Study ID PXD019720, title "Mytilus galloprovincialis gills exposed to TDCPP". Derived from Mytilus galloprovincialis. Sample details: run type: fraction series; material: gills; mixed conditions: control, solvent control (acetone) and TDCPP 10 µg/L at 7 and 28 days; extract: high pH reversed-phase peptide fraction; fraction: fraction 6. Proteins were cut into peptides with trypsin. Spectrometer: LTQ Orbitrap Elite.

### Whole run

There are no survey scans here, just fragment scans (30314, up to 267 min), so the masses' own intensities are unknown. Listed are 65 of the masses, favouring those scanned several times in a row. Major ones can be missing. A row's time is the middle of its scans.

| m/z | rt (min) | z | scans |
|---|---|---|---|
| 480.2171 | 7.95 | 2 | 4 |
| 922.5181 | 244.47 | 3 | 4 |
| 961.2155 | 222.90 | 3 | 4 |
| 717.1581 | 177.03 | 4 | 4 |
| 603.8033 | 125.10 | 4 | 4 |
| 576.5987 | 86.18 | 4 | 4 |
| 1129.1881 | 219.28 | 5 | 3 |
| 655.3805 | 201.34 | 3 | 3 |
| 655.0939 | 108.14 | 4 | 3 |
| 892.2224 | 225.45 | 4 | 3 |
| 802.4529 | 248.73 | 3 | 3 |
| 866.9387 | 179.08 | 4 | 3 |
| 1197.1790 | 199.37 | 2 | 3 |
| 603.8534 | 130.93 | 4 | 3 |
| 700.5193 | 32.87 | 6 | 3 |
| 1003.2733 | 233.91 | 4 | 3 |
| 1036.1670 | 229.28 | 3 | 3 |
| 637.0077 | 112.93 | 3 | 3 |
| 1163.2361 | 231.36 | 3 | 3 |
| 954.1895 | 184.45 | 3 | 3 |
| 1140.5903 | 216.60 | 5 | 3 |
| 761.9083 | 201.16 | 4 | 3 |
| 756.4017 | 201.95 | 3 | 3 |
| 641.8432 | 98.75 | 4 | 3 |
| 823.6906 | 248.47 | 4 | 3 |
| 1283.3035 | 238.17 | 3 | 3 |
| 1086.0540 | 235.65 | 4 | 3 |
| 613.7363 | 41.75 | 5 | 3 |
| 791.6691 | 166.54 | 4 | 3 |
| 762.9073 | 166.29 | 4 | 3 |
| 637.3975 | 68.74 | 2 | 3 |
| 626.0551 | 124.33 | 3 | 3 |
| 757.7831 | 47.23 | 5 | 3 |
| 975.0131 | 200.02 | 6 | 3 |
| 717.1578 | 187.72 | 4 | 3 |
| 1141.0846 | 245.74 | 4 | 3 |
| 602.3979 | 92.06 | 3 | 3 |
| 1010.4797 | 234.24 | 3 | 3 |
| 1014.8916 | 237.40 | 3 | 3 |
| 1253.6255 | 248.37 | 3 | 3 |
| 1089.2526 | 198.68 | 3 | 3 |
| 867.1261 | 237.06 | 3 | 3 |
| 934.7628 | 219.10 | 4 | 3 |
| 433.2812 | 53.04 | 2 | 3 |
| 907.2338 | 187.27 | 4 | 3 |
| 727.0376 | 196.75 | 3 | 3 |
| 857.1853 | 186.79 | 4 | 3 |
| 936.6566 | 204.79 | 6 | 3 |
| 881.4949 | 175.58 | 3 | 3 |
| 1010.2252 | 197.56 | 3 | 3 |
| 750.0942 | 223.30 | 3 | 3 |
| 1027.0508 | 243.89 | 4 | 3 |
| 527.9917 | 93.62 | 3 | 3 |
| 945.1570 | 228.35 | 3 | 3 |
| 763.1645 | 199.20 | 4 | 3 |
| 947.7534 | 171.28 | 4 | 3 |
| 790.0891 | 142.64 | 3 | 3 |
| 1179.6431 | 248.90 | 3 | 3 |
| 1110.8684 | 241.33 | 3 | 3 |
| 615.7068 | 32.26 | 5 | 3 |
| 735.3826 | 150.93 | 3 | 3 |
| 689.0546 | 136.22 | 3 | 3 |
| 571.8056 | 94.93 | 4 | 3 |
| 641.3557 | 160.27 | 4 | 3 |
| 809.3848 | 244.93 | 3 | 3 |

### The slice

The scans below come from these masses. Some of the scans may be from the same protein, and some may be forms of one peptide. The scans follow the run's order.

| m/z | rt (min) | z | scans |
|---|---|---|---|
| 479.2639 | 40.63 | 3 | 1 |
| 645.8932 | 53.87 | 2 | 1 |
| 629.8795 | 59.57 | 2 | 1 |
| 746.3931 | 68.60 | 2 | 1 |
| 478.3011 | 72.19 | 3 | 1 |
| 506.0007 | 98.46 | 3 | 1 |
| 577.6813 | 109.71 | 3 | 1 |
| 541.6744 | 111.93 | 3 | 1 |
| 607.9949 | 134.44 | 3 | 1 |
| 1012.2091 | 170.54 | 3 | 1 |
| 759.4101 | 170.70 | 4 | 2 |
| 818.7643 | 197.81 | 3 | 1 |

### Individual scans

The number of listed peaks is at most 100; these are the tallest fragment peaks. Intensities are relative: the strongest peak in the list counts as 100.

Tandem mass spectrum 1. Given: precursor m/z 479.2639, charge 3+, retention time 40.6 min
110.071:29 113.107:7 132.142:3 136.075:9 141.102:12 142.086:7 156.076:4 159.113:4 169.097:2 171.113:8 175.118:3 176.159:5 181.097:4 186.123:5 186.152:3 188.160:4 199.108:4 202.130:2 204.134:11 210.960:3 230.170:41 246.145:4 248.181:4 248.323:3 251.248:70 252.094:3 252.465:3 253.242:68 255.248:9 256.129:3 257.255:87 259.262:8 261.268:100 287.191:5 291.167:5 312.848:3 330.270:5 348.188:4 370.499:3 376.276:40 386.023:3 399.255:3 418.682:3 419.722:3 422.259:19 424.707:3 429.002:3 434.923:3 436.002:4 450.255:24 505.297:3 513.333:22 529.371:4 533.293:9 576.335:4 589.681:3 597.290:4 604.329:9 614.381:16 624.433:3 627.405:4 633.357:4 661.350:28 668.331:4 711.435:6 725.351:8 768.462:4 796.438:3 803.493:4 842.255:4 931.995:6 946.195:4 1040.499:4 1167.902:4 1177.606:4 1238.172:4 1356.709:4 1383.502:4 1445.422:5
Rank 1: [TMT6plex]-GYM[Oxidation]AGPTHK[TMT6plex]
Posterior probability: 0.99
Other contenders: none in contention
Protein: Uncharacterized protein (MGAL_10B054552, A0A8B6FDF4)
Assigned peaks:
y1: 376.28
y2: 513.33
y3: 614.38
y4: 711.44
y5: 768.46
b1: 287.19
b2: 450.26
b3: 597.29
b4: 668.33
b5: 725.35
b3-CH4SO: 533.29
b4-CH4SO: 604.33
b5-CH4SO: 661.35
a2: 422.26
int. GPT: 256.13
imm(H): 110.07
imm(Y): 136.08
intact tag: 230.17

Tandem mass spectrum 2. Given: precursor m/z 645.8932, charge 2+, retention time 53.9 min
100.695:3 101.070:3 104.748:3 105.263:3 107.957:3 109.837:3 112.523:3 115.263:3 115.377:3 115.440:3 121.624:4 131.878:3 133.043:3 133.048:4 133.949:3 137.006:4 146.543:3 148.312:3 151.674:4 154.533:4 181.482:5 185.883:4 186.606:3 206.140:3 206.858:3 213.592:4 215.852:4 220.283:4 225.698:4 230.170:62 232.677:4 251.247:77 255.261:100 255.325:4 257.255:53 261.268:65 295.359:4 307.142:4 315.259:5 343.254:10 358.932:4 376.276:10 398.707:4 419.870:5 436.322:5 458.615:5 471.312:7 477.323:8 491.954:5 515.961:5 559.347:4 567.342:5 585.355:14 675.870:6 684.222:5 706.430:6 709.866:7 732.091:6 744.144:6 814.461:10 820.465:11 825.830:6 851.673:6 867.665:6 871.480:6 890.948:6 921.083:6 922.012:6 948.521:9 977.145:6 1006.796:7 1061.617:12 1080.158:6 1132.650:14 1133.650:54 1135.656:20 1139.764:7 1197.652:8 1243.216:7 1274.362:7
Rank 1: [TMT6plex]-LQNTQTK[TMT6plex]
Posterior probability: 0.90
Other contenders: none in contention
Protein: Vitellogenin domain-containing protein (MGAL_10B076141, A0A8B6HLJ4)
Assigned peaks:
y1: 376.28
y2: 477.32
y4: 706.43
y5: 820.47
b1: 343.25
b2: 471.31
b3: 585.36
b5: 814.46
b3-H2O: 567.34
a1: 315.26
imm(Q): 101.07
intact tag: 230.17

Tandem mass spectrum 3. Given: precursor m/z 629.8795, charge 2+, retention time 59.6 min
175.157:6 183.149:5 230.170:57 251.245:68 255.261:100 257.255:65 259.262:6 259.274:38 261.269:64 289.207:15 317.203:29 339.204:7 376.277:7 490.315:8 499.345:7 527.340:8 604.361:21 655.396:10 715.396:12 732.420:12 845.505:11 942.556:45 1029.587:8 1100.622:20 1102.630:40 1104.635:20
Rank 1: [TMT6plex]-SPLQNNK[TMT6plex]
Posterior probability: 0.95
Other contenders: none in contention
Protein: Vitellogenin domain-containing protein (MGAL_10B076141, A0A8B6HLJ4)
Assigned peaks:
y1: 376.28
y2: 490.32
y3: 604.36
y4: 732.42
y5: 845.51
y6: 942.56
b1: 317.20
b3: 527.34
b4: 655.40
y4-NH3: 715.40
a1: 289.21
a3: 499.35
int. PLQ: 339.20
intact tag: 230.17

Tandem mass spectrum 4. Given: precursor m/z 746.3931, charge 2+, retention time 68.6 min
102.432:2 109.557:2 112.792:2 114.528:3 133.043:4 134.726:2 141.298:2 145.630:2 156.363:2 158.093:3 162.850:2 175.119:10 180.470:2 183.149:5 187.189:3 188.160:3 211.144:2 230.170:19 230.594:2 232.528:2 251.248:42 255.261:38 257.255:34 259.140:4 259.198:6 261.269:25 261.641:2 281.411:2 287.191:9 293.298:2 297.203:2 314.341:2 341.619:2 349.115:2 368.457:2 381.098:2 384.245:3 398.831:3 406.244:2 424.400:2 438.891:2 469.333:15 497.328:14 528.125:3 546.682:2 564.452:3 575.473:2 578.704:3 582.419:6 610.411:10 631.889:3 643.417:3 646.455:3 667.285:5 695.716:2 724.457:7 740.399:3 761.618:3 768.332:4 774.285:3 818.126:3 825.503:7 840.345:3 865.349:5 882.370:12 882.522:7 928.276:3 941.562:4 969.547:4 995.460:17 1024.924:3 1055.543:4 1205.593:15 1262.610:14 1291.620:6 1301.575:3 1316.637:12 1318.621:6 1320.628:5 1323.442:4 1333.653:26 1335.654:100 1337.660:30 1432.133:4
Rank 1: [TMT6plex]-GPIINTGSC[Carbamidomethyl]STR
Posterior probability: 0.99
Other contenders: none in contention
Protein: Vitellogenin domain-containing protein (MGAL_10B076141, A0A8B6HLJ4)
Assigned peaks:
y1: 175.12
y6: 667.29
y7: 768.33
y8: 882.37
y9: 995.46
y11: 1205.59
b1: 287.19
b2: 384.25
b3: 497.33
b4: 610.41
b5: 724.46
b6: 825.50
b7: 882.52
b8: 969.55
y1-NH3: 158.09
y2-NH3: 259.14
y8-NH3: 865.35
a1: 259.20
a3: 469.33
a4: 582.42
a8: 941.56
int. C[Carbamidomethyl]ST: 349.12
imm(C(cam)): 133.04
intact tag: 230.17

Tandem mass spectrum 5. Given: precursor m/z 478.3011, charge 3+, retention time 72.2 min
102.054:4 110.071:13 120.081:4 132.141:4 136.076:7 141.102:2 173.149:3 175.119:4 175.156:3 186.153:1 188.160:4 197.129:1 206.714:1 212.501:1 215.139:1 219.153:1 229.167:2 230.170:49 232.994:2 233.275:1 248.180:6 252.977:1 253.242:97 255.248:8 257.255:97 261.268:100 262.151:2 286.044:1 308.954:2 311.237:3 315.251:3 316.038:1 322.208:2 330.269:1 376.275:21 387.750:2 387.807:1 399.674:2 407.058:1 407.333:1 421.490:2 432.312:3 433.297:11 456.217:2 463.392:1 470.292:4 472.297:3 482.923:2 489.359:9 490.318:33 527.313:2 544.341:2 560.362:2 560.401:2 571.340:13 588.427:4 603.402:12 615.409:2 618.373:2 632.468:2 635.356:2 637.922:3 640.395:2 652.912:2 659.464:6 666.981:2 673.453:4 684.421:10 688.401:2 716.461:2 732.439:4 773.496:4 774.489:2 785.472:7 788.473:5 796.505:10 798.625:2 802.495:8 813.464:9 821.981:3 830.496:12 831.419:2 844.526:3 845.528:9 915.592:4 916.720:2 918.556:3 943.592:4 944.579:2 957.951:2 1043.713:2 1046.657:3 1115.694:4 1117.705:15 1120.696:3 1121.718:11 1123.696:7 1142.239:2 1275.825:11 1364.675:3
Rank 1: [TMT6plex]-RTTLELGGK[TMT6plex]
Posterior probability: 0.99
Other contenders: none in contention
Protein: aldehyde dehydrogenase (NAD(+)) (MGAL_10B092380B, A0A8B6DV58)
Assigned peaks:
y1: 376.28
y2: 433.30
y3: 490.32
y4: 603.40
y5: 732.44
y6: 845.53
b5: 830.50
b6++: 472.30
b2-NH3: 470.29
b3-NH3: 571.34
b4-NH3: 684.42
b5-NH3: 813.46
a5: 802.50
imm(E): 102.05
intact tag: 230.17

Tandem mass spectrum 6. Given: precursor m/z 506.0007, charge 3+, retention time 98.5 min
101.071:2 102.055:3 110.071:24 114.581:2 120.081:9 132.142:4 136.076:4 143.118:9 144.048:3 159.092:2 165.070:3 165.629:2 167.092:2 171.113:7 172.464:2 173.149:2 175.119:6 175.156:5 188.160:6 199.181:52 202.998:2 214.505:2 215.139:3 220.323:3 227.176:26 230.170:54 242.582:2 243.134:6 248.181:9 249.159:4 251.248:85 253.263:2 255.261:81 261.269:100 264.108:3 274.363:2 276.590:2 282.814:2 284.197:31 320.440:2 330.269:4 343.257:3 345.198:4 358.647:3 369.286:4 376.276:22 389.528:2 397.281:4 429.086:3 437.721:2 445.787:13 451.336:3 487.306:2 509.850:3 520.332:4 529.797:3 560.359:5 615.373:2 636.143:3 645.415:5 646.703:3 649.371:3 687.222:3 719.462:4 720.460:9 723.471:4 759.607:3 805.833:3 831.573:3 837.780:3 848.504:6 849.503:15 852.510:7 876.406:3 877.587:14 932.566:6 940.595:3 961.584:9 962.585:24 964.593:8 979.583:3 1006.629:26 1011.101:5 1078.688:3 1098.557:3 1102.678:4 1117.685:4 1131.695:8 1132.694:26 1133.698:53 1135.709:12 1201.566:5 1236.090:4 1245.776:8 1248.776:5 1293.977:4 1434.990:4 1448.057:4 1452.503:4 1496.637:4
Rank 1: ILGLIESGK[TMT6plex]K[TMT6plex]
Posterior probability: 0.99
Other contenders: none in contention
Protein: aldehyde dehydrogenase (NAD(+)) (MGAL_10B092380B, A0A8B6DV58)
Assigned peaks:
y1: 376.28
y4: 877.59
y5: 1006.63
y6++: 560.36
y8++: 645.42
b2: 227.18
b3: 284.20
b4: 397.28
y6-NH3: 1102.68
a2: 199.18
a4: 369.29
imm(E): 102.06
intact tag: 230.17

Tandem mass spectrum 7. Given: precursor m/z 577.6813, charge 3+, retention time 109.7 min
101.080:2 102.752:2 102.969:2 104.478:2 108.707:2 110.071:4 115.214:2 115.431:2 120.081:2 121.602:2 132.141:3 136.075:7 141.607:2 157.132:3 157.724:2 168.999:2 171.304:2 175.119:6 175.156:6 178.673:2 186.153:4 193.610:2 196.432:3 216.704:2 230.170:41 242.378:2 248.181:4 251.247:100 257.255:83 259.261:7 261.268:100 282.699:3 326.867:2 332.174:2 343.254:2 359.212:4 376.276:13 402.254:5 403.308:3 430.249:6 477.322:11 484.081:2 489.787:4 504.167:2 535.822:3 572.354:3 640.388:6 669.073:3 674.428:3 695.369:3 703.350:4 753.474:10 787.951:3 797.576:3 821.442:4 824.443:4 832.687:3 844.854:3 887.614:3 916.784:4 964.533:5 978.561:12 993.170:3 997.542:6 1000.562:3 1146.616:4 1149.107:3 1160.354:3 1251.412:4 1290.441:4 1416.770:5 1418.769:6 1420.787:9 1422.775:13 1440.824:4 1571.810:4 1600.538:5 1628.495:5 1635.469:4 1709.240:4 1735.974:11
Rank 1: [TMT6plex]-K[TMT6plex]FEDLYTK[TMT6plex]
Posterior probability: 0.90
Other contenders: none in contention
Protein: Partitioning defective protein 6 (MGAL_10B061622, A0A8B6F0G8)
Assigned peaks:
y1: 376.28
y2: 477.32
y3: 640.39
y4: 753.47
y6: 997.54
b4: 978.56
b4++: 489.79
imm(F): 120.08
imm(Y): 136.08
intact tag: 230.17

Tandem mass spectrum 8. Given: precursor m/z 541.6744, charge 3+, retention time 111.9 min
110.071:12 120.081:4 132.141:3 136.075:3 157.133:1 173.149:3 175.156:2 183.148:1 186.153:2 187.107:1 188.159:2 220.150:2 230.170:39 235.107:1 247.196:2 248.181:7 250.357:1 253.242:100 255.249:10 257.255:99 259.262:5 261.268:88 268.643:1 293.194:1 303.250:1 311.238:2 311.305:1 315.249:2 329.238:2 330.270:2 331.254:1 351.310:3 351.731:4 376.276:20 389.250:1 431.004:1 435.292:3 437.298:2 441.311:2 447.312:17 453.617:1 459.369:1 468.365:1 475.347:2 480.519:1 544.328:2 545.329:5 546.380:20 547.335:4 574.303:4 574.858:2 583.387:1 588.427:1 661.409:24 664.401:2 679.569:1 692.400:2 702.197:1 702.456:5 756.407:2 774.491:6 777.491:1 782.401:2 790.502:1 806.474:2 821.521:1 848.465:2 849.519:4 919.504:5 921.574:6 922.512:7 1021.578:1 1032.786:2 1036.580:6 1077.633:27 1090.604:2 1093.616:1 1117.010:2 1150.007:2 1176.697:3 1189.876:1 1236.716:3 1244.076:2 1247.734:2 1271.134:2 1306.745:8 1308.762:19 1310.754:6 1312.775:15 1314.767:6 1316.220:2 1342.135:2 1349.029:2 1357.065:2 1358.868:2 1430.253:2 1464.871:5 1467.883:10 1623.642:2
Rank 1: [TMT6plex]-K[TMT6plex]DFIDVAK[TMT6plex]
Posterior probability: 0.99
Other contenders: none in contention
Protein: Bifunctional polynucleotide phosphatase/kinase (MGAL_10B068040, A0A8B6GZQ1)
Assigned peaks:
y1: 376.28
y2: 447.31
y3: 546.38
y4: 661.41
y5: 774.49
y7: 1036.58
b2: 702.46
b2++: 351.73
b3: 849.52
b5: 1077.63
b6: 1176.70
b7: 1247.73
a3: 821.52
imm(F): 120.08
intact tag: 230.17

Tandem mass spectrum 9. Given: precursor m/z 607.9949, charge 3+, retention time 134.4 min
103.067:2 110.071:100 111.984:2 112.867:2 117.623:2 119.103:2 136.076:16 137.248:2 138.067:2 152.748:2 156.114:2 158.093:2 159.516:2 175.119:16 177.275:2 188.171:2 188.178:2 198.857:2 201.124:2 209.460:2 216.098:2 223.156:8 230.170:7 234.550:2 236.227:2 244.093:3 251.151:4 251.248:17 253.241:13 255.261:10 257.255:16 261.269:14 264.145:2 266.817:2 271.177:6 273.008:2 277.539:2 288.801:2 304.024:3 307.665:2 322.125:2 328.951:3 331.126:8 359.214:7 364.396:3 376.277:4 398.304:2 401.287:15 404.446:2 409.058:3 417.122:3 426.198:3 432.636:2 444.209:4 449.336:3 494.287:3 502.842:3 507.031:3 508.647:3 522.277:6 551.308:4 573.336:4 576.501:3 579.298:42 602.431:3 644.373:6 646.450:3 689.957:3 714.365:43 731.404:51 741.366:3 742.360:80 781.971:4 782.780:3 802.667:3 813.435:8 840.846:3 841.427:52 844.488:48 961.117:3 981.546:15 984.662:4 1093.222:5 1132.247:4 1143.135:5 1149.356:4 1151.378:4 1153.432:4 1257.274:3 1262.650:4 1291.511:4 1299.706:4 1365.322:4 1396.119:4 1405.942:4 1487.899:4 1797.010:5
Rank 1: [TMT6plex]-EYGYVHLSAGDLLR
Posterior probability: 0.99
Other contenders: none in contention
Protein: UMP-CMP kinase (MGAL_10B055101, A0A8B6DMU9)
Assigned peaks:
y1: 175.12
y3: 401.29
y5: 573.34
y6: 644.37
y7: 731.40
y8: 844.49
y9: 981.55
b1: 359.21
b2: 522.28
b3: 579.30
b4: 742.36
b5: 841.43
y1-NH3: 158.09
y2-NH3: 271.18
a3: 551.31
a4: 714.37
a5: 813.44
int. LS: 201.12
int. SAG: 216.10
int. HL-CO: 223.16
int. AGD: 244.09
int. HL: 251.15
int. SAGD: 331.13
imm(H): 110.07
imm(Y): 136.08
intact tag: 230.17

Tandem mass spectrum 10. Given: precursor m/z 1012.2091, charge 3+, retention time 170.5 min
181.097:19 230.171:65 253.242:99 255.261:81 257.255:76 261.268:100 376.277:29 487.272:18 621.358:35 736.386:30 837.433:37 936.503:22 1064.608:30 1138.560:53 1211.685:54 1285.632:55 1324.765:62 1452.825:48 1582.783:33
Rank 1: [TMT6plex]-AADK[TMT6plex]GYFIQPTVFSDVTDNMK[TMT6plex]
Posterior probability: 0.99
Other contenders: none in contention
Protein: aldehyde dehydrogenase (NAD(+)) (MGAL_10B092380B, A0A8B6DV58)
Assigned peaks:
y1: 376.28
y3: 621.36
y4: 736.39
y5: 837.43
y6: 936.50
y8: 1138.56
y9: 1285.63
b3: 487.27
b6: 1064.61
b7: 1211.69
b8: 1324.77
b9: 1452.83
intact tag: 230.17

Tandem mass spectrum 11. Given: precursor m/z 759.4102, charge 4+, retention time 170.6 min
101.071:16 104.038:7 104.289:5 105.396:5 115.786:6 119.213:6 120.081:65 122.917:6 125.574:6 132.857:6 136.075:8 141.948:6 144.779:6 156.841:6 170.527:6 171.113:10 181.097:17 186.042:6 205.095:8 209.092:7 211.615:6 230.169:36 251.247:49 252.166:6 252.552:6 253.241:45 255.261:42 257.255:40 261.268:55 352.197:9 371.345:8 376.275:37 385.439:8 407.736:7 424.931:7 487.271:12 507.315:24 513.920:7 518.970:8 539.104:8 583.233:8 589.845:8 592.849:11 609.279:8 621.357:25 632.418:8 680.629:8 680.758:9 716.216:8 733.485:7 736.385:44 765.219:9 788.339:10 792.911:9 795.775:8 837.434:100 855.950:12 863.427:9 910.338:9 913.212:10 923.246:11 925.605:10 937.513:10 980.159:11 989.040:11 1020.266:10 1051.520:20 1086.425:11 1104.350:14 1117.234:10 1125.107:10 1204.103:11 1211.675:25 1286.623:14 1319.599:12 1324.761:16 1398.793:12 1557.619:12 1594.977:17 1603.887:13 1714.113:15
Same neutral mass as scan 10, at another charge and at about the same time. The peaks in common include that scan's b3, b7, b8, y1, y3, y4 and y5.
Rank 1: [TMT6plex]-AADK[TMT6plex]GYFIQPTVFSDVTDNMK[TMT6plex]
Posterior probability: 0.90
Other contenders: none in contention
Protein: aldehyde dehydrogenase (NAD(+)) (MGAL_10B092380B, A0A8B6DV58)
Assigned peaks:
y1: 376.28
y2: 507.32
y3: 621.36
y4: 736.39
y5: 837.43
y7: 1051.52
b3: 487.27
b7: 1211.68
b8: 1324.76
imm(Q): 101.07
imm(F): 120.08
imm(Y): 136.08
intact tag: 230.17

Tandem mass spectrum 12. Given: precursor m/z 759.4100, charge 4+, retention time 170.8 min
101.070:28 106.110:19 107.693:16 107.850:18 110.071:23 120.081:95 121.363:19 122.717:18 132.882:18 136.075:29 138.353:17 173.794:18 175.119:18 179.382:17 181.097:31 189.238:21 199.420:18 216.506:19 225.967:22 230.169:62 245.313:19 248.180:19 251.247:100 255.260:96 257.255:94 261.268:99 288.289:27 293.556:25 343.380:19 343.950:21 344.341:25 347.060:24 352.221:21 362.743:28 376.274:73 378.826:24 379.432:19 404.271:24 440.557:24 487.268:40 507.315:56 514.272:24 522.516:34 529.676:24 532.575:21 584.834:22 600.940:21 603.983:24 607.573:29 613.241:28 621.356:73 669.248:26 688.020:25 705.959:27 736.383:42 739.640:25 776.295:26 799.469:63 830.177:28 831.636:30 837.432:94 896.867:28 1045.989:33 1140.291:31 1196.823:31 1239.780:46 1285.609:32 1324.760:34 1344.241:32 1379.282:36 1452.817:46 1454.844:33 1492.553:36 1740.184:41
Same precursor as scan 11 and at about the same time. Recurring here: that scan's b3, b8, y1, y2, y3, y4 and y5.
Rank 1: [TMT6plex]-AADK[TMT6plex]GYFIQPTVFSDVTDNMK[TMT6plex]
Posterior probability: 0.90
Other contenders: none in contention
Protein: aldehyde dehydrogenase (NAD(+)) (MGAL_10B092380B, A0A8B6DV58)
Assigned peaks:
y1: 376.27
y2: 507.32
y3: 621.36
y4: 736.38
y5: 837.43
b3: 487.27
b8: 1324.76
b9: 1452.82
imm(Q): 101.07
imm(F): 120.08
imm(Y): 136.08
intact tag: 230.17

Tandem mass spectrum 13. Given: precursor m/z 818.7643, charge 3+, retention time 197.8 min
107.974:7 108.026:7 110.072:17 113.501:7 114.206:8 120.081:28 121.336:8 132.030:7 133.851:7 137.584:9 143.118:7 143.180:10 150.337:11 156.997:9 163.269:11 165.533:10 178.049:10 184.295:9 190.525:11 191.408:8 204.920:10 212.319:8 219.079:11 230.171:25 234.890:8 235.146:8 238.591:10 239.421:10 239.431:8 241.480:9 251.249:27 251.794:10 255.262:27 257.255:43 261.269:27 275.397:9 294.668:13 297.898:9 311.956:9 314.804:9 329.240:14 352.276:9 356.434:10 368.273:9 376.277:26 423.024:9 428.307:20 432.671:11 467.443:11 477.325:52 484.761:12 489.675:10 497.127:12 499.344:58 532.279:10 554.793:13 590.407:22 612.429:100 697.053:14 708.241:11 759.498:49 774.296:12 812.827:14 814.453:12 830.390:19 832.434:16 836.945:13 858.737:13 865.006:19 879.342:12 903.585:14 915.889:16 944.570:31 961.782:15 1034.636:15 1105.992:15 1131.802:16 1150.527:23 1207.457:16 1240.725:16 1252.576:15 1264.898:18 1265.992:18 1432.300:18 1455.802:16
Rank 1: [TMT6plex]-VVAIFQGLDMDGDNC[Carbamidomethyl]ITK[TMT6plex]
Posterior probability: 0.99
Other contenders: none in contention
Protein: Sulfhydryl light chain (MGAL_10B069198, A0A8B6CHC6)
Assigned peaks:
y1: 376.28
y2: 477.33
y3: 590.41
b1: 329.24
b2: 428.31
b3: 499.34
b4: 612.43
b5: 759.50
b7: 944.57
imm(F): 120.08
intact tag: 230.17

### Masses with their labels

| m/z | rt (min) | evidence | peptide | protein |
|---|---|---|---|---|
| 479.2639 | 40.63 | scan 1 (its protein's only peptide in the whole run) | [TMT6plex]-GYM[Oxidation]AGPTHK[TMT6plex] | Uncharacterized protein (A0A8B6FDF4) (rests on one peptide) |
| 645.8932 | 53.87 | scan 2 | [TMT6plex]-LQNTQTK[TMT6plex] | Vitellogenin domain-containing protein (A0A8B6HLJ4) |
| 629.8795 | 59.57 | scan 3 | [TMT6plex]-SPLQNNK[TMT6plex] | Vitellogenin domain-containing protein (A0A8B6HLJ4) |
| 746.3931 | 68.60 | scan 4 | [TMT6plex]-GPIINTGSC[Carbamidomethyl]STR | Vitellogenin domain-containing protein (A0A8B6HLJ4) |
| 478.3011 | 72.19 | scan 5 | [TMT6plex]-RTTLELGGK[TMT6plex] | aldehyde dehydrogenase (NAD(+)) (A0A8B6DV58) |
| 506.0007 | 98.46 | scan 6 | ILGLIESGK[TMT6plex]K[TMT6plex] | aldehyde dehydrogenase (NAD(+)) (A0A8B6DV58) |
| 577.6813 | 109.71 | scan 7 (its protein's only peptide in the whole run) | [TMT6plex]-K[TMT6plex]FEDLYTK[TMT6plex] | Partitioning defective protein 6 (A0A8B6F0G8) (rests on one peptide) |
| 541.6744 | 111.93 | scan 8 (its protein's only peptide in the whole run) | [TMT6plex]-K[TMT6plex]DFIDVAK[TMT6plex] | Bifunctional polynucleotide phosphatase/kinase (A0A8B6GZQ1) (rests on one peptide) |
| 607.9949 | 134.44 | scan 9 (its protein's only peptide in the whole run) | [TMT6plex]-EYGYVHLSAGDLLR | UMP-CMP kinase (A0A8B6DMU9) (rests on one peptide) |
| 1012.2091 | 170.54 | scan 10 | [TMT6plex]-AADK[TMT6plex]GYFIQPTVFSDVTDNMK[TMT6plex] | aldehyde dehydrogenase (NAD(+)) (A0A8B6DV58) |
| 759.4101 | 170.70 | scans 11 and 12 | [TMT6plex]-AADK[TMT6plex]GYFIQPTVFSDVTDNMK[TMT6plex] | aldehyde dehydrogenase (NAD(+)) (A0A8B6DV58) |
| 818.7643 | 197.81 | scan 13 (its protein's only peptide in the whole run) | [TMT6plex]-VVAIFQGLDMDGDNC[Carbamidomethyl]ITK[TMT6plex] | Sulfhydryl light chain (A0A8B6CHC6) (rests on one peptide) |

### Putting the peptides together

- Scans 2, 3 and 4: 3 peptides of Vitellogenin domain-containing protein (MGAL_10B076141, A0A8B6HLJ4). These scans cover residues 18-29, 1157-1163 and 1581-1587 of its 1620 residues.
- Scans 5, 6, 10, 11 and 12: 3 peptides of aldehyde dehydrogenase (NAD(+)) (MGAL_10B092380B, A0A8B6DV58). These scans cover residues 91-99, 180-189 and 201-221 of its 338 residues.